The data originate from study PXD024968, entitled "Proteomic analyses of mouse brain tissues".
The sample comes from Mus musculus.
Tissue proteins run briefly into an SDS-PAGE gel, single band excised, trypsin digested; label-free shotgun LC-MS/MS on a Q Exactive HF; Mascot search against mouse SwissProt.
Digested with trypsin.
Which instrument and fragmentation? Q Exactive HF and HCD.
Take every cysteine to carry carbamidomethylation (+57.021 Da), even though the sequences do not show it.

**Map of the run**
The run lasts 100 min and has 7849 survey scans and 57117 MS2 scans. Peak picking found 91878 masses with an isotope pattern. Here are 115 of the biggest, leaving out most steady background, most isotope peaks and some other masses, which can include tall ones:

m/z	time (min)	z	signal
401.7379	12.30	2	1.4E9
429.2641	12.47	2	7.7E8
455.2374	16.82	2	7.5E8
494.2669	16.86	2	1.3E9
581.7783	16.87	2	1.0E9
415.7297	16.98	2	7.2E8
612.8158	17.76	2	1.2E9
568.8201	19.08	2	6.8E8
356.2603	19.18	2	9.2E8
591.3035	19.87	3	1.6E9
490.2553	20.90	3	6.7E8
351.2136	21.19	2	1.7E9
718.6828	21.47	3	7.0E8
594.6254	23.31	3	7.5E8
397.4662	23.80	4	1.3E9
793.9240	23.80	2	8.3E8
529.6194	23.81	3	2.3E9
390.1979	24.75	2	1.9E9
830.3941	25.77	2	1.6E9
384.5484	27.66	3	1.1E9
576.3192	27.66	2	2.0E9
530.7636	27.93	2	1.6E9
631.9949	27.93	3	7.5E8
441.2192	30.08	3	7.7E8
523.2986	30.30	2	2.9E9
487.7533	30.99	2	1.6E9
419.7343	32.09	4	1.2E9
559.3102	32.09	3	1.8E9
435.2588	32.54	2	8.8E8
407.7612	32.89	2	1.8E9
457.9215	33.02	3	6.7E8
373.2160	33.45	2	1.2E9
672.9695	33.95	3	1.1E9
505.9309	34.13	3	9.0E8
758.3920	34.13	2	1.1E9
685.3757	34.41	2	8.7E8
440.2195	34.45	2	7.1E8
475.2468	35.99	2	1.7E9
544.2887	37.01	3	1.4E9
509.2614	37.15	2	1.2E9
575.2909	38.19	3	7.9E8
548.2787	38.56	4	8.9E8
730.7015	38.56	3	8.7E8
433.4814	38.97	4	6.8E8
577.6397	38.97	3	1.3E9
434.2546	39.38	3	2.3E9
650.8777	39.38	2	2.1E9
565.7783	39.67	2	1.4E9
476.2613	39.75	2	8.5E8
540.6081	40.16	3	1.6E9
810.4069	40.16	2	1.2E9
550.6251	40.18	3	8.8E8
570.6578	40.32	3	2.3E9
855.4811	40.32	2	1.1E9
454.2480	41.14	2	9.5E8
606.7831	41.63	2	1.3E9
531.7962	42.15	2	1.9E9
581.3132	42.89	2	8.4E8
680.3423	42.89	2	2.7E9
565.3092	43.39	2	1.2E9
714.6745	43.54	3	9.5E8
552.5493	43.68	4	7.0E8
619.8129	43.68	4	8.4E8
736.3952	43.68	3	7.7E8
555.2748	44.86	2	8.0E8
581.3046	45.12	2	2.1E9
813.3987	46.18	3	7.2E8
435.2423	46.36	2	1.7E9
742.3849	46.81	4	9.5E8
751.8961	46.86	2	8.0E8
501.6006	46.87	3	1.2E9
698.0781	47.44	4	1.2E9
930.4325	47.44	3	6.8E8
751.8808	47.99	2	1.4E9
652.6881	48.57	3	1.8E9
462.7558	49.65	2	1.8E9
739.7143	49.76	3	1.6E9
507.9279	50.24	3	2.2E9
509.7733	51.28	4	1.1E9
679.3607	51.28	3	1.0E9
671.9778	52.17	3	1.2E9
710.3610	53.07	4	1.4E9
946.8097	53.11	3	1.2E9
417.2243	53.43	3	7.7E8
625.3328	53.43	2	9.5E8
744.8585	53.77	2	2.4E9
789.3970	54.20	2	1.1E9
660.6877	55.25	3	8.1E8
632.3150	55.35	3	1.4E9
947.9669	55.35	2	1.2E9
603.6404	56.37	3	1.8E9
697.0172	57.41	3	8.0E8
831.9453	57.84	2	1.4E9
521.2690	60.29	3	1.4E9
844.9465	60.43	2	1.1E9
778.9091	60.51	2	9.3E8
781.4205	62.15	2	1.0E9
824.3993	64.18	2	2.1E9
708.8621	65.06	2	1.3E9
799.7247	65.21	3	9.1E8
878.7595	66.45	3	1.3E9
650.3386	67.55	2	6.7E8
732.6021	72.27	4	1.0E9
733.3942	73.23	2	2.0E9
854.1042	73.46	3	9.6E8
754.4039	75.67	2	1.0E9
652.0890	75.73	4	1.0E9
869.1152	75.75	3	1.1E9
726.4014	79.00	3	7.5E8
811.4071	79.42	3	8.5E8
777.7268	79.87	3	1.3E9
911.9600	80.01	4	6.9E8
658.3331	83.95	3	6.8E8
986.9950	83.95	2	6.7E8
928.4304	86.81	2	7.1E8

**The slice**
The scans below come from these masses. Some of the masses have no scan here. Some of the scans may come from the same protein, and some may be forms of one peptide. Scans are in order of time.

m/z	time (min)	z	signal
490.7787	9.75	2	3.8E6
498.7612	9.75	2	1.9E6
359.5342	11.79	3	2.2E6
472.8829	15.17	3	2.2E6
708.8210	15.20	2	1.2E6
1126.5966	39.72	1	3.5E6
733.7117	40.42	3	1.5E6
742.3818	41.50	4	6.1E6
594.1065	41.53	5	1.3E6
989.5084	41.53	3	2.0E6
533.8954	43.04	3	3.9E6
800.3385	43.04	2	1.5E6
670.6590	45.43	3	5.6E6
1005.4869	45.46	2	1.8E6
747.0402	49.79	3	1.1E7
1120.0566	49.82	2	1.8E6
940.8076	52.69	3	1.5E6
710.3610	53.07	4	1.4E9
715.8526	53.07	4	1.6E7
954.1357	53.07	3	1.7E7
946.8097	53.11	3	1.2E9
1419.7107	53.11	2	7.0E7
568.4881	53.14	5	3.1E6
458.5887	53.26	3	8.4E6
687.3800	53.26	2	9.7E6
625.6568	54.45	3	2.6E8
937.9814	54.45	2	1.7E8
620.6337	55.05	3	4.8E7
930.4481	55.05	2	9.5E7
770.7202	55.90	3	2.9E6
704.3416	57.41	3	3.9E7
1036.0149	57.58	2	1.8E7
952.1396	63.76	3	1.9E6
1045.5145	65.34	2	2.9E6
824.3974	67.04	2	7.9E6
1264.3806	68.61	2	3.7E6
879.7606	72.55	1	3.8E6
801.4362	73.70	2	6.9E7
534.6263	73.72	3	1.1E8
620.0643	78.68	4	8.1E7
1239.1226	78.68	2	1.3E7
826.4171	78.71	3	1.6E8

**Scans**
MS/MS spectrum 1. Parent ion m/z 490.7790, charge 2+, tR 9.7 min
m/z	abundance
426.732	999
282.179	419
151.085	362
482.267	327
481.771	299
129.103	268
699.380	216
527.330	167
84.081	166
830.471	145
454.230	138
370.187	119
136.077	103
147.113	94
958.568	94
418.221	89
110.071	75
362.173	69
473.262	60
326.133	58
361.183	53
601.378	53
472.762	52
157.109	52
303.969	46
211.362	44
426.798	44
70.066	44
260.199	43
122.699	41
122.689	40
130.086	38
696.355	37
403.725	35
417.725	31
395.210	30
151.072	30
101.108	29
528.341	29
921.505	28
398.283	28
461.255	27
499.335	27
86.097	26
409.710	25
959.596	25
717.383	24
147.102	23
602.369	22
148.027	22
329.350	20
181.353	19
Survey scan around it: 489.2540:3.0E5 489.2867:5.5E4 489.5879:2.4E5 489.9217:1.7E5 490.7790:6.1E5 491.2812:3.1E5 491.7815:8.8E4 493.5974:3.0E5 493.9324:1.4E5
Match: no confident match

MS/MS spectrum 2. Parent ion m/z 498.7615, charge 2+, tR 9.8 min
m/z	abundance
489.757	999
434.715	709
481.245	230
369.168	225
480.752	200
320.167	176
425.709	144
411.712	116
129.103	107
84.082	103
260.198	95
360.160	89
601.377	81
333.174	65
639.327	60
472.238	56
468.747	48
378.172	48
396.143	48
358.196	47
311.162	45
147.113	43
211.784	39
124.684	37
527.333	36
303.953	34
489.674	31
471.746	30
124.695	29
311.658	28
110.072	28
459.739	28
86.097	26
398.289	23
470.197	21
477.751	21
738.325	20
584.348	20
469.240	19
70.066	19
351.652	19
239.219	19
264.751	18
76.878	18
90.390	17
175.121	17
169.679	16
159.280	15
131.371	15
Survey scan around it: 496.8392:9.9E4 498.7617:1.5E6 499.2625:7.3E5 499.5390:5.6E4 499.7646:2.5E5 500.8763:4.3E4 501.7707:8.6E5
Match: unassigned

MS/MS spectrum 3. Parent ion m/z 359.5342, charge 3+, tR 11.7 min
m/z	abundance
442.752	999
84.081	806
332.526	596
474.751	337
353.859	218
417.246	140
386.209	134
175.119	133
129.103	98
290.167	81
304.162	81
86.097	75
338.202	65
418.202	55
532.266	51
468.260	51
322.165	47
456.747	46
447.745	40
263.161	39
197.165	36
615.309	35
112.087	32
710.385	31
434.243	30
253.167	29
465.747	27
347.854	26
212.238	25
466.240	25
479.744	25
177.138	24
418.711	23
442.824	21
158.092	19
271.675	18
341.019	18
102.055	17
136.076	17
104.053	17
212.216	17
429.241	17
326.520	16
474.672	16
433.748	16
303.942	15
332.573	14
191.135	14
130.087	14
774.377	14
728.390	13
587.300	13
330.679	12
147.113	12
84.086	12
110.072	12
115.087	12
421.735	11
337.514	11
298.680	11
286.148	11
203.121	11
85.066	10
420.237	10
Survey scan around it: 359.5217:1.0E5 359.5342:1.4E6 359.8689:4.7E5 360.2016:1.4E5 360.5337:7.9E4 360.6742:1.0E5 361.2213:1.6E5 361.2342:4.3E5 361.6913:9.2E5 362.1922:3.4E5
Match: KLRM(+15.99)DLER
Assignment confidence: tentative, 50%
Other candidates: KIRM(+15.99)DLER - tentative, 50%
Leucine and isoleucine cannot be told apart here.
From: Myosin-4 (Myh4, Q5SX39) (or a close relative)
Ion assignments, assuming the first: 175.119 -> y1 | 304.162 -> y2 | 417.246 -> y3 | 474.751 -> y7^2 | 330.679 -> b5^2 | 158.092 -> y1-NH3 | 286.148 -> y2-H2O | 615.309 -> y5-CH4SO | 442.752 -> y7-CH4SO^2 | 465.747 -> y7-H2O^2 | 466.240 -> y7-NH3^2 | 191.135 -> b3-NH3^2 | 322.165 -> b5-NH3^2 | 338.202 -> prec-CH4SO^3 | 353.859 -> prec-NH3^3 | 84.081 -> K-NH3 immonium | 86.097 -> L/I immonium | 102.055 -> E immonium | 104.053 -> M immonium | 112.087 -> R-NH3 immonium

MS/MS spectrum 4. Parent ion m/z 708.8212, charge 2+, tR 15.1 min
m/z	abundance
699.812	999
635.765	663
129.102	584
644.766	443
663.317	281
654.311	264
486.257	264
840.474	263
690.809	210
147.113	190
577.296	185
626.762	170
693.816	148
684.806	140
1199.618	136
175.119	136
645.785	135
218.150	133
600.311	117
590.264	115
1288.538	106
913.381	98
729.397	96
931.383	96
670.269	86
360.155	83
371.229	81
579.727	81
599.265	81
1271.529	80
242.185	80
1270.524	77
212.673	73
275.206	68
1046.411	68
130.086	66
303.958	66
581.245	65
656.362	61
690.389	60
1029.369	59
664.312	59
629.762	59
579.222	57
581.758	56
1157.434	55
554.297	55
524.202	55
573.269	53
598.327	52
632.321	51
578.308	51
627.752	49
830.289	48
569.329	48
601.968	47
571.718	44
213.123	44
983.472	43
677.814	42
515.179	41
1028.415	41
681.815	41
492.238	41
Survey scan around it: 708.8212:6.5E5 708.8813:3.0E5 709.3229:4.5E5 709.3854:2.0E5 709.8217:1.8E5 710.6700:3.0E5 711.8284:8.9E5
Match: KLEDECSELKK + a calcium ion in place of two protons (+37.947 Da) (site open)
Assignment confidence: good, 90%
From: Myosin-4 (Myh4, Q5SX39) (or a close relative)
Ion assignments: 147.113 -> y1 | 275.206 -> y2 | 931.383 -> y7 | 1046.411 -> y8 | 1288.538 -> y10 | 644.766 -> y10^2 | 242.185 -> b2 | 371.229 -> b3 | 486.257 -> b4 | 515.179 -> b8^2 | 571.718 -> b9^2 | 1270.524 -> b10 | 635.765 -> b10^2 | 129.102 -> y1-H2O | 130.086 -> y1-NH3 | 913.381 -> y7-H2O | 1157.434 -> y9-H2O | 579.222 -> y9-H2O^2 | 626.762 -> b10-H2O^2 | 699.812 -> prec-H2O^2 | 579.727 -> y9-H2O^2 iso1 | 1271.529 -> b10 iso1

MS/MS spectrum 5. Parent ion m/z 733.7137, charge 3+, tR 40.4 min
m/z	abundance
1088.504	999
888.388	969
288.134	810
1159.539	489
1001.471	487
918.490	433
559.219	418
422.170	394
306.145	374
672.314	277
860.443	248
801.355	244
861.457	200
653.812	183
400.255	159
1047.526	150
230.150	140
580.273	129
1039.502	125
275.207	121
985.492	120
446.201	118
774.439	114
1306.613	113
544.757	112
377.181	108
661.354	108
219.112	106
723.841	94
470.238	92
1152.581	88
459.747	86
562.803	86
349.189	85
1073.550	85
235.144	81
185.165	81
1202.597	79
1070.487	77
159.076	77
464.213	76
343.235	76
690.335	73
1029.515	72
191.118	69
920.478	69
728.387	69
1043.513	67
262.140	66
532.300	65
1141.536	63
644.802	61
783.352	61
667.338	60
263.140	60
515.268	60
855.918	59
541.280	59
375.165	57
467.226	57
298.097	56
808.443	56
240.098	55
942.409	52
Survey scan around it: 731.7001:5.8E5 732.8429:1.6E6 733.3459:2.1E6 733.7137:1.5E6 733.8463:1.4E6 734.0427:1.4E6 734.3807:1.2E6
Match: TKLEQQVD(-18.01)DLEGSLEQEKK
Assignment confidence: tentative, 40%
Other candidates: TKLEQQVDD(-18.01)LEGSLEQEKK - tentative, 40%; TKLE(-18.01)QQVDDLEGSLEQEKK - speculative, 5%
These differ only in where the modification sits.
From: Myosin-4 (Myh4, Q5SX39) (or a close relative)
Ion assignments, assuming the first: 275.207 -> y2 | 532.300 -> y4 | 661.354 -> y5 | 774.439 -> y6 | 861.457 -> y7 | 918.490 -> y8 | 459.747 -> y8^2 | 1047.526 -> y9 | 985.492 -> y17^2 | 230.150 -> b2 | 343.235 -> b3 | 728.387 -> b6 | 1039.502 -> b9 | 1152.581 -> b10 | 1029.515 -> y9-H2O | 515.268 -> y9-H2O^2 | 855.918 -> y15-NH3^2

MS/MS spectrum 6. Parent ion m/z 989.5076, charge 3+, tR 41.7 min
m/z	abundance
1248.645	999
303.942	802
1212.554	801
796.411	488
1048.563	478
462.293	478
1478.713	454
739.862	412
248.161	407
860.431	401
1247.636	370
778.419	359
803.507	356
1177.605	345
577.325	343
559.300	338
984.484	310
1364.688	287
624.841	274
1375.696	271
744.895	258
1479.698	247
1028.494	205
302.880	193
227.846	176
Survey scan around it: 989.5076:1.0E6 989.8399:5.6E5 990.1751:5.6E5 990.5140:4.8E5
Match: KALQEAHQQTLDDLQAEEDKVNTLTK
Assignment confidence: good, 90%
From: Myosin-4 (Myh4, Q5SX39) (or a close relative)
Ion assignments: 248.161 -> y2 | 462.293 -> y4 | 803.507 -> y7 | 1247.636 -> y11 | 1375.696 -> y12 | 744.895 -> y13^2 | 778.419 -> b7 | 1248.645 -> b11 | 624.841 -> b11^2 | 1478.713 -> b13 | 739.862 -> b13^2 | 796.411 -> b14^2 | 860.431 -> b15^2 | 559.300 -> y5-NH3

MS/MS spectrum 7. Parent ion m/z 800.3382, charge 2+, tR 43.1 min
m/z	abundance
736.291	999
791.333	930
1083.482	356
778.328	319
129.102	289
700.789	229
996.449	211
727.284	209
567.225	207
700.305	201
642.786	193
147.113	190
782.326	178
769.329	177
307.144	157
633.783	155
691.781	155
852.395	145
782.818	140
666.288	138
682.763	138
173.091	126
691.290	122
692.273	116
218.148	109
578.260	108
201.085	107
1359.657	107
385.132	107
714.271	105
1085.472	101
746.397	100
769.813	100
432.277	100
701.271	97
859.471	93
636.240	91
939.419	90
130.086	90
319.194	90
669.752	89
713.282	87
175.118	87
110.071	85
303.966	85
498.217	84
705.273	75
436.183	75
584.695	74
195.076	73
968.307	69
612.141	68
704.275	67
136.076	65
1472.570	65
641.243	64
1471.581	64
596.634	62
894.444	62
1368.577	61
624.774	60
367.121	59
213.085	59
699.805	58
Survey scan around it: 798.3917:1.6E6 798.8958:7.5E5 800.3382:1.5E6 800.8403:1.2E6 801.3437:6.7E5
Match: AEDEEEINAELTAK with a calcium ion in place of two protons (+37.947 Da) (unlocalised)
Assignment confidence: good, 90%
From: Myosin-4 (Myh4, Q5SX39) (or a close relative)
Ion assignments: 147.113 -> y1 | 218.148 -> y2 | 319.194 -> y3 | 432.277 -> y4 | 746.397 -> y7 | 642.786 -> y11^2 | 201.085 -> b2 | 612.141 -> b5 | 968.307 -> b8 | 129.102 -> y1-H2O | 130.086 -> y1-NH3 | 691.290 -> y12-H2O^2 | 691.781 -> y12-NH3^2 | 173.091 -> a2 | 791.333 -> prec-H2O^2

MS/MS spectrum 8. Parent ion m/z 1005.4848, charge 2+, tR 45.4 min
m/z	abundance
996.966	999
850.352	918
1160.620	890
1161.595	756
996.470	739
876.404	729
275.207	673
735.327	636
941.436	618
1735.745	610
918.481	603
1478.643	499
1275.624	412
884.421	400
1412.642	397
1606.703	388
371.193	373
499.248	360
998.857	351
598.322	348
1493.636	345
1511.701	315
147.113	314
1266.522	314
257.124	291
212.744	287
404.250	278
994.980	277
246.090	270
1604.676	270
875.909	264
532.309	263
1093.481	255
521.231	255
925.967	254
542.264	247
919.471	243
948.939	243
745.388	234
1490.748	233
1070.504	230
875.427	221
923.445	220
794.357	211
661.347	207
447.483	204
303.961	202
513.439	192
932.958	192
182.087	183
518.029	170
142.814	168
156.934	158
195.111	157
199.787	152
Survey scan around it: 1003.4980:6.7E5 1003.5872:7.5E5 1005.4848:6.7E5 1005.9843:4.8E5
Match: LEQQVDDLEGSLEQEKK with a sodium ion in place of a proton (+21.982 Da); the site is not settled
Assignment confidence: good, 90%
From: Myosin-4 (Myh4, Q5SX39) (or a close relative)
Ion assignments: 147.113 -> y1 | 275.207 -> y2 | 404.250 -> y3 | 532.309 -> y4 | 661.347 -> y5 | 918.481 -> y8 | 1160.620 -> y10 | 1275.624 -> y11 | 1412.642 -> y12 | 1511.701 -> y13 | 884.421 -> y15^2 | 948.939 -> y16^2 | 371.193 -> b3 | 499.248 -> b4 | 598.322 -> b5 | 735.327 -> b6 | 850.352 -> b7 | 1478.643 -> b13 | 1606.703 -> b14 | 1735.745 -> b15 | 875.427 -> y15-H2O^2 | 875.909 -> y15-NH3^2 | 923.445 -> b16-H2O^2 | 996.470 -> prec-H2O^2 | 996.966 -> prec-NH3^2 | 257.124 -> int QQ

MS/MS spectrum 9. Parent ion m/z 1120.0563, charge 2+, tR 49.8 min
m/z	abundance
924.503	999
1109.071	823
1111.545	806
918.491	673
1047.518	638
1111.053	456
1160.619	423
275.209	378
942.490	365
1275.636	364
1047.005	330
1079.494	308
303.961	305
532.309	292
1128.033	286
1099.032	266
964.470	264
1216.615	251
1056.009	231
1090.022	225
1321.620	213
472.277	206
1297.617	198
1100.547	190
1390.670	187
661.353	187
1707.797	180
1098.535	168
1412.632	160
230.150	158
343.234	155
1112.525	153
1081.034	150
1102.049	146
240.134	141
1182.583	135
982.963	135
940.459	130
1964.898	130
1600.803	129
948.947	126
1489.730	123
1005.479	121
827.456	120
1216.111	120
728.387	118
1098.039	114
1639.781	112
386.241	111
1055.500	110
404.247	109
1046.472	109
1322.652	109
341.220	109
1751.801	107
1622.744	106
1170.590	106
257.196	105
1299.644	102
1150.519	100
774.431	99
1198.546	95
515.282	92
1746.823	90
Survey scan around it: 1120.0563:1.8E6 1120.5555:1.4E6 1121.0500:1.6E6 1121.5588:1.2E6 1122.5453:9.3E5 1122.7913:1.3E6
Against scan 8, this peptide measures about 229.14 Da heavier. The peaks in common include scan 8's y2, y3, y4, y5, y8, y10, y12 and y16^2. Moved by the same mass: that scan's b4 to 728.387 (b6 here), b5 to 827.456 (b7 here), b7 to 1079.494 (b9 here), b13 to 1707.797 (b15 here), b15 to 1964.898 (b17 here).
Match: TKLEQQVDDLEGSLEQEKK with a sodium ion in place of a proton (+21.982 Da); the site is not settled
Assignment confidence: good, 90%
From: Myosin-4 (Myh4, Q5SX39) (or a close relative)
Ion assignments: 275.209 -> y2 | 404.247 -> y3 | 532.309 -> y4 | 661.353 -> y5 | 774.431 -> y6 | 918.491 -> y8 | 1047.518 -> y9 | 1160.619 -> y10 | 1297.617 -> y11 | 1412.632 -> y12 | 1639.781 -> y14 | 948.947 -> y16^2 | 1005.479 -> y17^2 | 230.150 -> b2 | 343.234 -> b3 | 472.277 -> b4 | 728.387 -> b6 | 827.456 -> b7 | 942.490 -> b8 | 1079.494 -> b9 | 1321.620 -> b11 | 1707.797 -> b15 | 1964.898 -> b17 | 982.963 -> b17^2 | 1047.005 -> b18^2 | 257.196 -> y2-H2O | 386.241 -> y3-H2O | 515.282 -> y4-NH3 | 1622.744 -> y14-NH3 | 1111.053 -> prec-H2O^2 | 1111.545 -> prec-NH3^2

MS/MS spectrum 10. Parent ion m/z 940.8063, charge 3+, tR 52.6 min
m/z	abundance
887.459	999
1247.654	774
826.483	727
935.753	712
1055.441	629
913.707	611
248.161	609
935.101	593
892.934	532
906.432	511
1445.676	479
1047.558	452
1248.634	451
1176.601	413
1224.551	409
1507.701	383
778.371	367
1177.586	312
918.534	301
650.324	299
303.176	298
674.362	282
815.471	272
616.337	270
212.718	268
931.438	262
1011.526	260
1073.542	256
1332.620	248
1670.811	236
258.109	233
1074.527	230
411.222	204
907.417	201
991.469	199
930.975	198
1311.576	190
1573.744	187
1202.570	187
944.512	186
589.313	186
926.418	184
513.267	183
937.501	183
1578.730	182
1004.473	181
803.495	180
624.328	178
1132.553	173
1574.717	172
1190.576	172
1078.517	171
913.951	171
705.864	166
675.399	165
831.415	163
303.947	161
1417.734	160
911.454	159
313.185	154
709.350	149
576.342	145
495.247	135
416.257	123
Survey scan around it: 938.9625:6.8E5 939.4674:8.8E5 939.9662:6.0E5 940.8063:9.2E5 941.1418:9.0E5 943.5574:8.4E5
Match: ALQEAHQQT(-18.01)LDDLQAEEDKVNTLTK
Assignment confidence: tentative, 45%
Other candidates: ALQEAHQQTLD(-18.01)DLQAEEDKVNTLTK - speculative, 20%; ALQEAHQQTLDD(-18.01)LQAEEDKVNTLTK - speculative, 20%
These differ only in where the modification sits.
From: Myosin-4 (Myh4, Q5SX39) (or a close relative)
Ion assignments, assuming the first: 248.161 -> y2 | 576.342 -> y5 | 675.399 -> y6 | 803.495 -> y7 | 918.534 -> y8 | 1047.558 -> y9 | 1176.601 -> y10 | 1247.654 -> y11 | 624.328 -> y11^2 | 313.185 -> b3 | 513.267 -> b5 | 650.324 -> b6 | 778.371 -> b7 | 906.432 -> b8 | 495.247 -> b9^2 | 1332.620 -> b12 | 1445.676 -> b13 | 1573.744 -> b14

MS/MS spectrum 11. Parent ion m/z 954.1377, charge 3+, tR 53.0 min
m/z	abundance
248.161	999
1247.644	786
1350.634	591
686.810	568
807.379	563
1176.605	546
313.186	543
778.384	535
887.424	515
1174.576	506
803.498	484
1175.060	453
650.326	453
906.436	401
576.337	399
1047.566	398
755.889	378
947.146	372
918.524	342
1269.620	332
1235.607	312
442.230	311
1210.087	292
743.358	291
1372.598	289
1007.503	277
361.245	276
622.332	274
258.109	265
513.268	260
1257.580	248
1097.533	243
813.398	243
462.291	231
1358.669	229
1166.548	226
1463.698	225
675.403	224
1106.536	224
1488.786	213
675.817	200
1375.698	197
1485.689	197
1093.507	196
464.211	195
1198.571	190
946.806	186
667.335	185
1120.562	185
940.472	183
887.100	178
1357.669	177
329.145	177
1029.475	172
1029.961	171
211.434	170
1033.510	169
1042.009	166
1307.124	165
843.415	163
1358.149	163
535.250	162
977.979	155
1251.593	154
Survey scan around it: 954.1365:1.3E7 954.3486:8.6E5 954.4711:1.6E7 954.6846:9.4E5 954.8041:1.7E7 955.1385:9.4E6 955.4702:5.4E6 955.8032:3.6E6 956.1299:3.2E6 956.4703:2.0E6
Relative to scan 6, this peptide measures about 106.11 Da lighter. Shared peaks include scan 6's y2, y4, y7, y11 and y12. Shifted by that mass, divided by the ion's charge: that scan's b13 to 1372.598 (b12 here), b13^2 to 686.810 (b12^2 here), b14^2 to 743.358 (b13^2 here), b15^2 to 807.379 (b14^2 here).
Match: ALQEAHQQTLDDLQAEEDKVNTLTK, carrying a sodium ion in place of a proton (+21.982 Da) at an undetermined site
Assignment confidence: good, 90%
From: Myosin-4 (Myh4, Q5SX39) (or a close relative)
Ion assignments: 248.161 -> y2 | 361.245 -> y3 | 462.291 -> y4 | 576.337 -> y5 | 675.403 -> y6 | 803.498 -> y7 | 918.524 -> y8 | 1047.566 -> y9 | 1176.605 -> y10 | 1247.644 -> y11 | 1375.698 -> y12 | 1488.786 -> y13 | 977.979 -> y17^2 | 1042.009 -> y18^2 | 1174.576 -> y20^2 | 1210.087 -> y21^2 | 313.186 -> b3 | 442.230 -> b4 | 513.268 -> b5 | 650.326 -> b6 | 778.384 -> b7 | 906.436 -> b8 | 1007.503 -> b9 | 1120.562 -> b10 | 1257.580 -> b11 | 1372.598 -> b12 | 686.810 -> b12^2 | 1485.689 -> b13 | 743.358 -> b13^2 | 807.379 -> b14^2 | 1093.507 -> b19^2 | 1307.124 -> b23^2 | 1358.669 -> y12-NH3 | 1033.510 -> y18-NH3^2 | 1097.533 -> y19-NH3^2 | 622.332 -> a6 | 258.109 -> int QE | 329.145 -> int QEA

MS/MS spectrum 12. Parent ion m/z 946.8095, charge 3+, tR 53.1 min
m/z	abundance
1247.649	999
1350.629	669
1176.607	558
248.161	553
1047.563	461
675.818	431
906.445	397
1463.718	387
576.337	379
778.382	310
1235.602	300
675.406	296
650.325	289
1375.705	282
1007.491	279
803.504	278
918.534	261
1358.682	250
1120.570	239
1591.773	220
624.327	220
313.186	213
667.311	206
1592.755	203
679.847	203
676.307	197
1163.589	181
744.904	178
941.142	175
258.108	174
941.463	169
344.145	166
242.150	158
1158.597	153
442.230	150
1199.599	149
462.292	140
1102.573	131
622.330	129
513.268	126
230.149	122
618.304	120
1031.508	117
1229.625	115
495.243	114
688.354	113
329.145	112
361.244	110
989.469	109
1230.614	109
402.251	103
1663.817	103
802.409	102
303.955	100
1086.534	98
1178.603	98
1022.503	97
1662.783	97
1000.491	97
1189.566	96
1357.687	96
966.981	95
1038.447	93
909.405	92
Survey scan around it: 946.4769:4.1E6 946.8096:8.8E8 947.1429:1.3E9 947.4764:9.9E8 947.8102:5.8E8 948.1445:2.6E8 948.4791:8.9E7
Relative to scan 11, the neutral mass is about 21.98 Da lighter. Recurring here: that scan's y5, y6, y7, y8, y9, y10, y11 and y12. Moved by the same mass, divided by the ion's charge: scan 11's b11 to 1235.602, b12 to 1350.629, b12^2 to 675.818, b13 to 1463.718, y17^2 to 966.981.
Match: ALQEAHQQTLDDLQAEEDKVNTLTK
Assignment confidence: firm, 99%
From: Myosin-4 (Myh4, Q5SX39) (or a close relative)
Ion assignments: 248.161 -> y2 | 361.244 -> y3 | 462.292 -> y4 | 576.337 -> y5 | 675.406 -> y6 | 803.504 -> y7 | 402.251 -> y7^2 | 918.534 -> y8 | 1047.563 -> y9 | 1176.607 -> y10 | 1247.649 -> y11 | 624.327 -> y11^2 | 1375.705 -> y12 | 688.354 -> y12^2 | 744.904 -> y13^2 | 802.409 -> y14^2 | 966.981 -> y17^2 | 1163.589 -> y20^2 | 313.186 -> b3 | 442.230 -> b4 | 513.268 -> b5 | 650.325 -> b6 | 778.382 -> b7 | 906.445 -> b8 | 1007.491 -> b9 | 1120.570 -> b10 | 1235.602 -> b11 | 618.304 -> b11^2 | 1350.629 -> b12 | 675.818 -> b12^2 | 1463.718 -> b13 | 1591.773 -> b14 | 1662.783 -> b15 | 230.149 -> y2-H2O | 1158.597 -> y10-H2O | 1229.625 -> y11-H2O | 1230.614 -> y11-NH3 | 1357.687 -> y12-H2O | 1358.682 -> y12-NH3 | 679.847 -> y12-NH3^2 | 1022.503 -> y18-NH3^2 | 1086.534 -> y19-NH3^2 | 989.469 -> b9-H2O | 495.243 -> b9-H2O^2 | 1102.573 -> b10-H2O | 667.311 -> b12-NH3^2 | 622.330 -> a6 | 941.142 -> prec-NH3^3 | 242.150 -> int LQ | 258.108 -> int QE | 329.145 -> int QEA | 344.145 -> int LDD

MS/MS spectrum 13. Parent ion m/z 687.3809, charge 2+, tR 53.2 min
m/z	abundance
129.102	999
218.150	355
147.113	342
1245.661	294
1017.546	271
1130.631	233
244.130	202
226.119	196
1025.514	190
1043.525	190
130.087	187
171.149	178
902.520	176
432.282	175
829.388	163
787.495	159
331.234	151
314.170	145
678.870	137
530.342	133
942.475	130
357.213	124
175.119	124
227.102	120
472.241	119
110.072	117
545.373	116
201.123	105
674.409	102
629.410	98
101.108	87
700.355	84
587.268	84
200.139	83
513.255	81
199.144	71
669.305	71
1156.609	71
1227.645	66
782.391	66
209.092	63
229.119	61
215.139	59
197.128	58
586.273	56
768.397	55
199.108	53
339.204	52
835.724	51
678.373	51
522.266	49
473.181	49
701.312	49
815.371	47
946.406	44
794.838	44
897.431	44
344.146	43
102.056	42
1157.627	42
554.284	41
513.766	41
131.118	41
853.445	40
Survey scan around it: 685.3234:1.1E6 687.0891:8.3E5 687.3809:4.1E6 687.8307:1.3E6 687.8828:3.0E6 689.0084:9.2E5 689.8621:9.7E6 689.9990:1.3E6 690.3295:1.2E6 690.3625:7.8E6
Match: KDIDDLELTLAK
Assignment confidence: firm, 99%
From: Myosin-4 (Myh4, Q5SX39) (or a close relative)
Ion assignments: 147.113 -> y1 | 218.150 -> y2 | 331.234 -> y3 | 432.282 -> y4 | 674.409 -> y6 | 787.495 -> y7 | 902.520 -> y8 | 1017.546 -> y9 | 1130.631 -> y10 | 1245.661 -> y11 | 244.130 -> b2 | 357.213 -> b3 | 472.241 -> b4 | 587.268 -> b5 | 700.355 -> b6 | 829.388 -> b7 | 942.475 -> b8 | 1043.525 -> b9 | 522.266 -> b9^2 | 1156.609 -> b10 | 1227.645 -> b11 | 129.102 -> y1-H2O | 130.087 -> y1-NH3 | 200.139 -> y2-H2O | 201.123 -> y2-NH3 | 226.119 -> b2-H2O | 227.102 -> b2-NH3 | 339.204 -> b3-H2O | 1025.514 -> b9-H2O | 101.108 -> a1 | 678.373 -> prec-H2O^2 | 678.870 -> prec-NH3^2 | 197.128 -> int LT-H2O | 215.139 -> int LT | 229.119 -> int DI | 344.146 -> int DID | 102.056 -> E immonium

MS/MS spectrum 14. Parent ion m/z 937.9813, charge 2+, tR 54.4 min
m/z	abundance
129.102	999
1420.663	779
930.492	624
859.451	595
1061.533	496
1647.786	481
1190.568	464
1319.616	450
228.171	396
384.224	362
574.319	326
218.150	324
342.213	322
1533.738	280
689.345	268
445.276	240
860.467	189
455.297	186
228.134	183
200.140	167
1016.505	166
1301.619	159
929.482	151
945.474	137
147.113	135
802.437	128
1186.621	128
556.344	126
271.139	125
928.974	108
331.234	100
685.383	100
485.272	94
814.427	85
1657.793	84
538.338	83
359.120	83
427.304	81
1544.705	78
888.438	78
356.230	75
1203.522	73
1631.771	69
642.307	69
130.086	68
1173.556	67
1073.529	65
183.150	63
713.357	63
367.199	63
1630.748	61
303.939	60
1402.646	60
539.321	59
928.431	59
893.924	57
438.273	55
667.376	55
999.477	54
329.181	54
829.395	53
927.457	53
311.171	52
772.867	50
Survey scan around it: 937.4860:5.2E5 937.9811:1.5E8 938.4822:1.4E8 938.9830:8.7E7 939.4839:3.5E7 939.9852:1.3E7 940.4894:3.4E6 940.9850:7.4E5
Match: VKNLTEEMAGLDENIAK
Assignment confidence: firm, 99%
From: Myosin-4 (Myh4, Q5SX39) (or a close relative)
Ion assignments: 147.113 -> y1 | 218.150 -> y2 | 331.234 -> y3 | 445.276 -> y4 | 574.319 -> y5 | 689.345 -> y6 | 802.437 -> y7 | 859.451 -> y8 | 930.492 -> y9 | 1061.533 -> y10 | 1190.568 -> y11 | 1319.616 -> y12 | 1420.663 -> y13 | 1533.738 -> y14 | 1647.786 -> y15 | 888.438 -> y16^2 | 228.171 -> b2 | 342.213 -> b3 | 455.297 -> b4 | 556.344 -> b5 | 685.383 -> b6 | 814.427 -> b7 | 945.474 -> b8 | 1016.505 -> b9 | 1073.529 -> b10 | 1186.621 -> b11 | 1544.705 -> b14 | 772.867 -> b14^2 | 1657.793 -> b15 | 129.102 -> y1-H2O | 130.086 -> y1-NH3 | 200.140 -> y2-H2O | 1173.556 -> y11-NH3 | 1402.646 -> y13-H2O | 1630.748 -> y15-NH3 | 438.273 -> b4-NH3 | 538.338 -> b5-H2O | 539.321 -> b5-NH3 | 667.376 -> b6-H2O | 927.457 -> b8-H2O | 928.431 -> b8-NH3 | 999.477 -> b9-NH3 | 427.304 -> a4 | 928.974 -> prec-H2O^2 | 228.134 -> int NL | 311.171 -> int NLT-H2O | 329.181 -> int NLT | 356.230 -> int KNL | 359.120 -> int DEN | 929.482 -> prec-H2O^2 iso1

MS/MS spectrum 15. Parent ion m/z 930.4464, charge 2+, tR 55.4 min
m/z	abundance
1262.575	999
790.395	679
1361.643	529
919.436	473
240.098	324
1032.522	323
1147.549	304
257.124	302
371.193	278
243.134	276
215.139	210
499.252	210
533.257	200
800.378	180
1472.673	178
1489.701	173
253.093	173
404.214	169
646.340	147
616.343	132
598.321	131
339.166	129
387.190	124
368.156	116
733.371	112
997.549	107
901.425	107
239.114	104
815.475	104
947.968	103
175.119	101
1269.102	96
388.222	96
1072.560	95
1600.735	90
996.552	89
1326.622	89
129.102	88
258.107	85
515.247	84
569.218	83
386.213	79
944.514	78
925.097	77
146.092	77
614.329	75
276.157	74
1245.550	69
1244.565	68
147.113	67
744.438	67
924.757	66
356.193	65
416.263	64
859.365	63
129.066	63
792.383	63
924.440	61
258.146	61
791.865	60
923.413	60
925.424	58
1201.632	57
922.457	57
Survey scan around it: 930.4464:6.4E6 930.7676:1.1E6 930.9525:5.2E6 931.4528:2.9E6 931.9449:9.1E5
Relative to scan 8, the neutral mass is about 150.08 Da lighter. The peaks in common include scan 8's b3, b4, b5 and y1. Shifted by that mass: that scan's y12 to 1262.575 (y11 here), y13 to 1361.643 (y12 here).
Match: LEQQVDDLEGSLEQEK
Assignment confidence: firm, 99%
From: Myosin-4 (Myh4, Q5SX39) (or a close relative)
Ion assignments: 147.113 -> y1 | 276.157 -> y2 | 404.214 -> y3 | 533.257 -> y4 | 646.340 -> y5 | 733.371 -> y6 | 790.395 -> y7 | 919.436 -> y8 | 1032.522 -> y9 | 1147.549 -> y10 | 1262.575 -> y11 | 1361.643 -> y12 | 1489.701 -> y13 | 243.134 -> b2 | 371.193 -> b3 | 499.252 -> b4 | 598.321 -> b5 | 129.102 -> y1-H2O | 258.146 -> y2-H2O | 387.190 -> y3-NH3 | 515.247 -> y4-H2O | 901.425 -> y8-H2O | 1244.565 -> y11-H2O | 1245.550 -> y11-NH3 | 1472.673 -> y13-NH3 | 1600.735 -> y14-NH3 | 800.378 -> y14-H2O^2 | 215.139 -> a2 | 240.098 -> int EQ-H2O | 257.124 -> int QQ | 258.107 -> int EQ | 356.193 -> int QQV

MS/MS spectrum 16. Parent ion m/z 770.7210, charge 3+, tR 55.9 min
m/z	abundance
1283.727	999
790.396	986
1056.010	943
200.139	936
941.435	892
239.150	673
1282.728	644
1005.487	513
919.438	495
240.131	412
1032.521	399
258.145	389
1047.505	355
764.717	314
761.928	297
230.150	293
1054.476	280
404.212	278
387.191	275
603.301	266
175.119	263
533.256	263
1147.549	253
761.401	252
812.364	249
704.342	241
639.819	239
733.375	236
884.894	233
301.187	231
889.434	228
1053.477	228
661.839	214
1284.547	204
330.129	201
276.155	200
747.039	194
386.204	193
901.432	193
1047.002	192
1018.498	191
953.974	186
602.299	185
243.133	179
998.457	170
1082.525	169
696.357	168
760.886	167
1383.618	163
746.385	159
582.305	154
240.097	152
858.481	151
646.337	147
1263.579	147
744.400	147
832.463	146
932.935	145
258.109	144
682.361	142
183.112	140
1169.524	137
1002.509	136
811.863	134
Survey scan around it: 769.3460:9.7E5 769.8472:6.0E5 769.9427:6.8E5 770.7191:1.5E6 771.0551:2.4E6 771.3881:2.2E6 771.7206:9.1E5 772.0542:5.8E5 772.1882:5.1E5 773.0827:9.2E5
Against scan 15, this peptide measures about 450.26 Da heavier. Shared peaks include scan 15's y2, y3, y4, y5, y6, y7, y8 and y9.
Match: AKTKLEQQVDDLEGSLEQEK + a sodium ion in place of a proton (+21.982 Da) (site open)
Assignment confidence: good, 90%
From: Myosin-4 (Myh4, Q5SX39) (or a close relative)
Ion assignments: 276.155 -> y2 | 404.212 -> y3 | 533.256 -> y4 | 646.337 -> y5 | 733.375 -> y6 | 790.396 -> y7 | 919.438 -> y8 | 1032.521 -> y9 | 1169.524 -> y10 | 1284.547 -> y11 | 1383.618 -> y12 | 884.894 -> y15^2 | 941.435 -> y16^2 | 1005.487 -> y17^2 | 1056.010 -> y18^2 | 704.342 -> y18^3 | 747.039 -> y19^3 | 200.139 -> b2 | 301.187 -> b3 | 639.819 -> b11^2 | 696.357 -> b12^2 | 760.886 -> b13^2 | 953.974 -> b17^2 | 1082.525 -> b19^2 | 258.145 -> y2-H2O | 386.204 -> y3-H2O | 387.191 -> y3-NH3 | 901.432 -> y8-H2O | 811.863 -> y14-NH3^2 | 932.935 -> y16-NH3^2 | 1047.002 -> y18-H2O^2 | 1047.505 -> y18-NH3^2 | 183.112 -> b2-NH3 | 764.717 -> prec-H2O^3 | 230.150 -> int KT | 240.097 -> int EQ-H2O | 243.133 -> int LE | 258.109 -> int EQ | 812.364 -> y14-NH3^2 iso1

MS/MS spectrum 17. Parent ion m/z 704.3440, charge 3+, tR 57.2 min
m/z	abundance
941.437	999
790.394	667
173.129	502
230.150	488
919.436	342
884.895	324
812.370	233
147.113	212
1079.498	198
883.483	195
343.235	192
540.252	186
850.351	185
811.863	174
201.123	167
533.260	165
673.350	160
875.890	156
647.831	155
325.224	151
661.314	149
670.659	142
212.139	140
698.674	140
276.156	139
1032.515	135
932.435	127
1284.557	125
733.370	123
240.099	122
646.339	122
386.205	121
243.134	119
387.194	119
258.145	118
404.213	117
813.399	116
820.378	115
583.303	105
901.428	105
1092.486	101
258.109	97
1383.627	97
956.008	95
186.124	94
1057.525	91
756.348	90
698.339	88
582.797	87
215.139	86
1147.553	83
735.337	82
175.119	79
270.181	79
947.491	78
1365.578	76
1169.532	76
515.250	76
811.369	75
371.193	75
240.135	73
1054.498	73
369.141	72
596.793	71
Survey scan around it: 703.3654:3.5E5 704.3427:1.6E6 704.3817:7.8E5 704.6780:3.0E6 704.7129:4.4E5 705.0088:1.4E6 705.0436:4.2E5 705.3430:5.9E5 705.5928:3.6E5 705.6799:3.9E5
Match: no confident match

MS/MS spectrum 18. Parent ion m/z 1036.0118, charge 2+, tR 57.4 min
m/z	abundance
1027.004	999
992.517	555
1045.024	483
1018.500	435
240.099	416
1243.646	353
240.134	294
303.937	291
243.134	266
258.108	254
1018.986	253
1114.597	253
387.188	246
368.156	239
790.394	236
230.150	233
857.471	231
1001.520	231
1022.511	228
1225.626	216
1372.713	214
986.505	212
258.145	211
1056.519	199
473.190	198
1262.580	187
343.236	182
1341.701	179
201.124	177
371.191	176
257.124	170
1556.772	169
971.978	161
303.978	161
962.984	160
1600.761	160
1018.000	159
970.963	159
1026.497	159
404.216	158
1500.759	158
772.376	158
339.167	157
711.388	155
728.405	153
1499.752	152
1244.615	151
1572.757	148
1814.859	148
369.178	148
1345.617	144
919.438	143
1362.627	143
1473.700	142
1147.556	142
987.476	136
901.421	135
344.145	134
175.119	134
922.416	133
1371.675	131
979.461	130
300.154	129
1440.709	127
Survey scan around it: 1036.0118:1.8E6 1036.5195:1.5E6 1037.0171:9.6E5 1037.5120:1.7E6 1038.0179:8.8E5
Match: unknown

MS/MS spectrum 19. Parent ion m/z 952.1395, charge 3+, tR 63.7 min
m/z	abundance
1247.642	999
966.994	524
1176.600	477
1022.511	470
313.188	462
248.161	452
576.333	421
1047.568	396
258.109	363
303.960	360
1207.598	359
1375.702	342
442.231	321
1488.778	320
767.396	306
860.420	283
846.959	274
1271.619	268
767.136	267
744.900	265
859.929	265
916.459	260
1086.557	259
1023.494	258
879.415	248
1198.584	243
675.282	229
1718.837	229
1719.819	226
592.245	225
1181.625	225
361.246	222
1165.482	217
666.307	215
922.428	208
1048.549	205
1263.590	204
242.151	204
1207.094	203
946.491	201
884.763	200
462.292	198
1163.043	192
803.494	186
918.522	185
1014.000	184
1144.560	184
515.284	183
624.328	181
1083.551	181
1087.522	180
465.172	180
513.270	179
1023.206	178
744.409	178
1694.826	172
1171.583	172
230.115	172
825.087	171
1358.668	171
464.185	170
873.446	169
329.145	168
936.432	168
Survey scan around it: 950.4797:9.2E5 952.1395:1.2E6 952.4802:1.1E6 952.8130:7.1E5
Relative to scan 12, the neutral mass is about 15.99 Da heavier. The peaks in common include that scan's y8, y9, y10, y11, y11^2, y12, y13^2 and y17^2. Moved by the same mass, divided by the ion's charge: scan 12's b8 to 922.428, b9 to 1023.494, y20^2 to 1171.583.
Match: ALQEAH(+15.99)QQTLDDLQAEEDKVNTLTK
Assignment confidence: fair, 70%
Other candidates: other - speculative, 30%
From: Myosin-4 (Myh4, Q5SX39) (or a close relative), if the peptide is right
Ion assignments: 248.161 -> y2 | 361.246 -> y3 | 462.292 -> y4 | 576.333 -> y5 | 803.494 -> y7 | 918.522 -> y8 | 1047.568 -> y9 | 1176.600 -> y10 | 1247.642 -> y11 | 624.328 -> y11^2 | 1375.702 -> y12 | 1488.778 -> y13 | 744.900 -> y13^2 | 1718.837 -> y15 | 859.929 -> y15^2 | 916.459 -> y16^2 | 966.994 -> y17^2 | 1171.583 -> y20^2 | 1207.094 -> y21^2 | 1271.619 -> y22^2 | 313.188 -> b3 | 442.231 -> b4 | 513.270 -> b5 | 922.428 -> b8 | 1023.494 -> b9 | 515.284 -> y9-H2O^2 | 1358.668 -> y12-NH3 | 1022.511 -> y18-NH3^2 | 1086.557 -> y19-NH3^2 | 1163.043 -> y20-NH3^2 | 1198.584 -> y21-NH3^2 | 230.115 -> int QT | 242.151 -> int LQ | 258.109 -> int QE | 329.145 -> int QEA | 1207.598 -> y21^2 iso1

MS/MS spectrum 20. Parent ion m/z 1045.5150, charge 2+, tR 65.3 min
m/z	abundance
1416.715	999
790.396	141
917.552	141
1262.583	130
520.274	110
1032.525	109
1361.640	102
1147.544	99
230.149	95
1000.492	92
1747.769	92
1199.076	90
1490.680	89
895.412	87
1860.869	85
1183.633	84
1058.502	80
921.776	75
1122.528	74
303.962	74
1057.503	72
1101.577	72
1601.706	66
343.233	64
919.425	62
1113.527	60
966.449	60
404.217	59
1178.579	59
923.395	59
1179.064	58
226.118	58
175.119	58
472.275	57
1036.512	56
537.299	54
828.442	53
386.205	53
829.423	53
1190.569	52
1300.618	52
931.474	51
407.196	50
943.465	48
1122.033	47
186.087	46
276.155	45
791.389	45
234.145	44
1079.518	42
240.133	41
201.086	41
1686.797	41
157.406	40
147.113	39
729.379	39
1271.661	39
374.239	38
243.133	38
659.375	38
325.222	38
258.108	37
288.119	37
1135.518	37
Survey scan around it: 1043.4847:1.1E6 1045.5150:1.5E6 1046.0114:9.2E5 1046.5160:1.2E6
Compared with scan 15, this peptide measures about 230.14 Da heavier. Shared peaks include that scan's y2, y3, y7, y8, y9, y10, y11 and y12. Shifted by that mass: that scan's b4 to 729.379 (b6 here), b5 to 828.442 (b7 here).
Match: TKLEQQ(+0.98)VDDLEGSLEQEK
Assignment confidence: good, 95%
From: Myosin-4 (Myh4, Q5SX39) (or a close relative)
Ion assignments: 147.113 -> y1 | 276.155 -> y2 | 404.217 -> y3 | 790.396 -> y7 | 919.425 -> y8 | 1032.525 -> y9 | 1147.544 -> y10 | 1262.583 -> y11 | 1361.640 -> y12 | 1490.680 -> y13 | 1747.769 -> y15 | 1860.869 -> y16 | 230.149 -> b2 | 343.233 -> b3 | 472.275 -> b4 | 729.379 -> b6 | 828.442 -> b7 | 943.465 -> b8 | 1058.502 -> b9 | 1300.618 -> b11 | 1686.797 -> b15 | 386.205 -> y3-H2O | 1601.706 -> y14-NH3 | 325.222 -> b3-H2O | 1036.512 -> prec-H2O^2

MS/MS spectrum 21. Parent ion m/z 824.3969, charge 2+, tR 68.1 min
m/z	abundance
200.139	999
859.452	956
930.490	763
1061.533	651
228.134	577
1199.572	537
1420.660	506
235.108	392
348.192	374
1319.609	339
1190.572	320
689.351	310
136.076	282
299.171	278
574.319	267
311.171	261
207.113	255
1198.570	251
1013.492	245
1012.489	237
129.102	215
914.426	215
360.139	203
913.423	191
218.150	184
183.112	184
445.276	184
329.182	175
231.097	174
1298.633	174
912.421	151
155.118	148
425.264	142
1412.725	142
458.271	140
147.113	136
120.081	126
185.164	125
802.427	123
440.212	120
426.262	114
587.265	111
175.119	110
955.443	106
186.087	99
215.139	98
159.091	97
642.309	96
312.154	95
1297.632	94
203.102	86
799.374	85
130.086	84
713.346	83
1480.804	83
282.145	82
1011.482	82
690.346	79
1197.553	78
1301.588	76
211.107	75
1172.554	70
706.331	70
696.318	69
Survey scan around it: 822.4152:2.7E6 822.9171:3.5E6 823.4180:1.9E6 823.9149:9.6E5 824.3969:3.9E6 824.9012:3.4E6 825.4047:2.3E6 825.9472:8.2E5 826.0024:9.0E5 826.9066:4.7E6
Relative to scan 14, the neutral mass is about 227.17 Da lighter. Recurring here: scan 14's y6, y7, y8, y9, y10, y11, y12 and y13. Shifted by that mass: that scan's b4 to 228.134 (b2 here), b5 to 329.182 (b3 here), b7 to 587.265 (b5 here).
Match: NLTEEMAGLDENIAK
Assignment confidence: firm, 99%
From: Myosin-4 (Myh4, Q5SX39) (or a close relative)
Ion assignments: 147.113 -> y1 | 218.150 -> y2 | 445.276 -> y4 | 574.319 -> y5 | 689.351 -> y6 | 802.427 -> y7 | 859.452 -> y8 | 930.490 -> y9 | 1061.533 -> y10 | 1190.572 -> y11 | 1319.609 -> y12 | 1420.660 -> y13 | 228.134 -> b2 | 329.182 -> b3 | 587.265 -> b5 | 129.102 -> y1-H2O | 130.086 -> y1-NH3 | 1172.554 -> y11-H2O | 211.107 -> b2-NH3 | 311.171 -> b3-H2O | 312.154 -> b3-NH3 | 440.212 -> b4-H2O | 200.139 -> a2 | 203.102 -> int TE-CO | 215.139 -> int LT | 231.097 -> int TE | 299.171 -> int NIA | 360.139 -> int TEE

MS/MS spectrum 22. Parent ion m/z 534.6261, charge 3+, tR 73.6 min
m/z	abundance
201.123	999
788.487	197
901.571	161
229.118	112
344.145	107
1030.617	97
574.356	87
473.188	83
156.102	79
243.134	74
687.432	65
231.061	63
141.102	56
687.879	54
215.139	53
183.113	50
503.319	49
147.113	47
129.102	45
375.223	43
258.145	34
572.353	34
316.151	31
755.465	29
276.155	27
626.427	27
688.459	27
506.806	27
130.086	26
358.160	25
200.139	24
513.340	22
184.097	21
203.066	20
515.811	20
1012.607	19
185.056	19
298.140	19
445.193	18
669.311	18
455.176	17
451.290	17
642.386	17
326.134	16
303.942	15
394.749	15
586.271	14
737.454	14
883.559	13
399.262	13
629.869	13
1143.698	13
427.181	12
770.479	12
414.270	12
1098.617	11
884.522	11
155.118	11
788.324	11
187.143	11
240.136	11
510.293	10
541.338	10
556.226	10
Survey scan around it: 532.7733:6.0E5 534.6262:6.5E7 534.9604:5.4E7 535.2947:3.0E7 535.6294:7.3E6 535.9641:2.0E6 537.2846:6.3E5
Match: DIDDLELTLAKVEK
Assignment confidence: firm, 99%
From: Myosin-4 (Myh4, Q5SX39) (or a close relative)
Ion assignments: 147.113 -> y1 | 276.155 -> y2 | 375.223 -> y3 | 503.319 -> y4 | 574.356 -> y5 | 788.487 -> y7 | 394.749 -> y7^2 | 901.571 -> y8 | 451.290 -> y8^2 | 1030.617 -> y9 | 515.811 -> y9^2 | 1143.698 -> y10 | 572.353 -> y10^2 | 629.869 -> y11^2 | 229.118 -> b2 | 344.145 -> b3 | 129.102 -> y1-H2O | 130.086 -> y1-NH3 | 258.145 -> y2-H2O | 770.479 -> y7-H2O | 883.559 -> y8-H2O | 1012.607 -> y9-H2O | 506.806 -> y9-H2O^2 | 326.134 -> b3-H2O | 201.123 -> a2 | 316.151 -> a3 | 187.143 -> int LT-CO | 200.139 -> int AK | 203.066 -> int DD-CO | 215.139 -> int LT | 231.061 -> int DD | 243.134 -> int LE | 358.160 -> int DLE | 399.262 -> int LTLA | 414.270 -> int TLAK | 473.188 -> int DDLE

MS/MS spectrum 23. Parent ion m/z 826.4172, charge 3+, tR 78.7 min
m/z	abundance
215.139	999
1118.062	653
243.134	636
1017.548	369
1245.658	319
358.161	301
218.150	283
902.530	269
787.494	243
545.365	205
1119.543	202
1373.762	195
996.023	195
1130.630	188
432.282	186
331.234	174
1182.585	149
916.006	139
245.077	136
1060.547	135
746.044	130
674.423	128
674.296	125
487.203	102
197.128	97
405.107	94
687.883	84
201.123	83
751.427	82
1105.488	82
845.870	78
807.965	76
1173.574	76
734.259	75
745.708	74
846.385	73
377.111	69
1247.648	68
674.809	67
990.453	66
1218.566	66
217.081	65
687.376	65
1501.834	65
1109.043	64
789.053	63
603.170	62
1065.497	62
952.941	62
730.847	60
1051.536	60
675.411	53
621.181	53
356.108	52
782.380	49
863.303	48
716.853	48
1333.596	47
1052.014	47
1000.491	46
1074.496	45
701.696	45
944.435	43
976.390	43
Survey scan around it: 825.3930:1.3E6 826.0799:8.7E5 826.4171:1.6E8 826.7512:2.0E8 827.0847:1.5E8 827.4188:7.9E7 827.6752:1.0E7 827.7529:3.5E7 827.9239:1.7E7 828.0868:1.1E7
Compared with scan 13, this peptide measures about 1103.48 Da heavier. Shared peaks include scan 13's y2, y3, y4, y7, y8, y9, y10 and y11.
Match: LEDECSELKKDIDDLELTLAK
Assignment confidence: firm, 99%
From: Myosin-4 (Myh4, Q5SX39) (or a close relative)
Ion assignments: 218.150 -> y2 | 331.234 -> y3 | 432.282 -> y4 | 545.365 -> y5 | 787.494 -> y7 | 902.530 -> y8 | 1017.548 -> y9 | 1130.630 -> y10 | 1245.658 -> y11 | 1373.762 -> y12 | 687.376 -> y12^2 | 1501.834 -> y13 | 751.427 -> y13^2 | 807.965 -> y14^2 | 916.006 -> y16^2 | 996.023 -> y17^2 | 1060.547 -> y18^2 | 1118.062 -> y19^2 | 745.708 -> y19^3 | 1182.585 -> y20^2 | 243.134 -> b2 | 358.161 -> b3 | 487.203 -> b4 | 734.259 -> b6 | 863.303 -> b7 | 976.390 -> b8 | 730.847 -> b12^2 | 845.870 -> b14^2 | 201.123 -> y2-NH3 | 1051.536 -> y18-H2O^2 | 1052.014 -> y18-NH3^2 | 1109.043 -> y19-H2O^2 | 1173.574 -> y20-H2O^2 | 1065.497 -> b18-NH3^2 | 215.139 -> a2 | 217.081 -> int SE | 245.077 -> int ED | 377.111 -> int ECS | 405.107 -> int DEC | 687.883 -> y12^2 iso1 | 746.044 -> y19^3 iso1

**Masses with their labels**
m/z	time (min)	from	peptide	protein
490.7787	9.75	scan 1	not assigned	-
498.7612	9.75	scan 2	not assigned	-
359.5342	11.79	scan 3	KLRM(+15.99)DLER (I or L uncertain)	Myh4 (or a close relative)
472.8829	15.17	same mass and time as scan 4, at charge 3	KLEDECSELKK + a calcium ion in place of two protons (+37.947 Da) (site open)	Myh4 (or a close relative)
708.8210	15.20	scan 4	KLEDECSELKK, carrying a calcium ion in place of two protons (+37.947 Da) at an undetermined site	Myh4 (or a close relative)
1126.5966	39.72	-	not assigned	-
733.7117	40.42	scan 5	TKLEQQVD(-18.01)DLEGSLEQEKK (site uncertain)	Myh4 (or a close relative)
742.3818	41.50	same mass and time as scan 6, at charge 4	KALQEAHQQTLDDLQAEEDKVNTLTK	Myh4 (or a close relative)
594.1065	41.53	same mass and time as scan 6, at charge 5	KALQEAHQQTLDDLQAEEDKVNTLTK	Myh4 (or a close relative)
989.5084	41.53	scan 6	KALQEAHQQTLDDLQAEEDKVNTLTK	Myh4 (or a close relative)
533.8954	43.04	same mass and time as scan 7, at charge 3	AEDEEEINAELTAK with a calcium ion in place of two protons (+37.947 Da); the site is not settled	Myh4 (or a close relative)
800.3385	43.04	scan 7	AEDEEEINAELTAK plus a calcium ion in place of two protons (+37.947 Da), site not determined	Myh4 (or a close relative)
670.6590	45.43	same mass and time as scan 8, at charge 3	LEQQVDDLEGSLEQEKK + a sodium ion in place of a proton (+21.982 Da) (site open)	Myh4 (or a close relative)
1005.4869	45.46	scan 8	LEQQVDDLEGSLEQEKK plus a sodium ion in place of a proton (+21.982 Da), site not determined	Myh4 (or a close relative)
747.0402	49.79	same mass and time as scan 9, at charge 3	TKLEQQVDDLEGSLEQEKK, carrying a sodium ion in place of a proton (+21.982 Da) at an undetermined site	Myh4 (or a close relative)
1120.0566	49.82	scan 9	TKLEQQVDDLEGSLEQEKK, carrying a sodium ion in place of a proton (+21.982 Da) at an undetermined site	Myh4 (or a close relative)
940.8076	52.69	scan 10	ALQEAHQQT(-18.01)LDDLQAEEDKVNTLTK (site uncertain)	Myh4 (or a close relative)
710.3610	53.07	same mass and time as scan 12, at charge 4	ALQEAHQQTLDDLQAEEDKVNTLTK	Myh4 (or a close relative)
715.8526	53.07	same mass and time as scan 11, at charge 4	ALQEAHQQTLDDLQAEEDKVNTLTK and a sodium ion in place of a proton (+21.982 Da), position not fixed by the fragments	Myh4 (or a close relative)
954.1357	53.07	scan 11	ALQEAHQQTLDDLQAEEDKVNTLTK and a sodium ion in place of a proton (+21.982 Da), position not fixed by the fragments	Myh4 (or a close relative)
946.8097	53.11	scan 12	ALQEAHQQTLDDLQAEEDKVNTLTK	Myh4 (or a close relative)
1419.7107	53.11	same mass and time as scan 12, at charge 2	ALQEAHQQTLDDLQAEEDKVNTLTK	Myh4 (or a close relative)
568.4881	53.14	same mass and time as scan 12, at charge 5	ALQEAHQQTLDDLQAEEDKVNTLTK	Myh4 (or a close relative)
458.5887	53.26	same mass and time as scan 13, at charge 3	KDIDDLELTLAK	Myh4 (or a close relative)
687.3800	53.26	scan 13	KDIDDLELTLAK	Myh4 (or a close relative)
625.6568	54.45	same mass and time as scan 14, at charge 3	VKNLTEEMAGLDENIAK	Myh4 (or a close relative)
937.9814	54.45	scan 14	VKNLTEEMAGLDENIAK	Myh4 (or a close relative)
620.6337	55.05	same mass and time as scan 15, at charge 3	LEQQVDDLEGSLEQEK	Myh4 (or a close relative)
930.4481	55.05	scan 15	LEQQVDDLEGSLEQEK	Myh4 (or a close relative)
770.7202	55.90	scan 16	AKTKLEQQVDDLEGSLEQEK plus a sodium ion in place of a proton (+21.982 Da), site not determined	Myh4 (or a close relative)
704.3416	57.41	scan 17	not assigned	-
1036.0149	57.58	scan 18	not assigned	-
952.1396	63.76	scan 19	ALQEAH(+15.99)QQTLDDLQAEEDKVNTLTK (uncertain)	Myh4 (or a close relative), if the peptide is right
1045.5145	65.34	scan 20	TKLEQQ(+0.98)VDDLEGSLEQEK	Myh4 (or a close relative)
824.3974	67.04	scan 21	NLTEEMAGLDENIAK	Myh4 (or a close relative)
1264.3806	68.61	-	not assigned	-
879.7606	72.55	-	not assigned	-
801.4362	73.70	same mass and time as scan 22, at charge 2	DIDDLELTLAKVEK	Myh4 (or a close relative)
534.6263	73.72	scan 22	DIDDLELTLAKVEK	Myh4 (or a close relative)
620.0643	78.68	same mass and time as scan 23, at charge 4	LEDECSELKKDIDDLELTLAK	Myh4 (or a close relative)
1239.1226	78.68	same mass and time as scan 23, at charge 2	LEDECSELKKDIDDLELTLAK	Myh4 (or a close relative)
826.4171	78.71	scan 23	LEDECSELKKDIDDLELTLAK	Myh4 (or a close relative)

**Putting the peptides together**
- Scans 3, 4, 5, 6, 7, 8, 9, 10, 11, 12, 13, 14, 15, 16, 20, 21, 22 and 23: 15 peptides of Myosin-4 (Myh4, Q5SX39). These scans cover residues 930-943, 946-970, 979-995 and 1001-1054 of its 1939 residues. Each could also come from a close relative. Scan 19 may belong here too.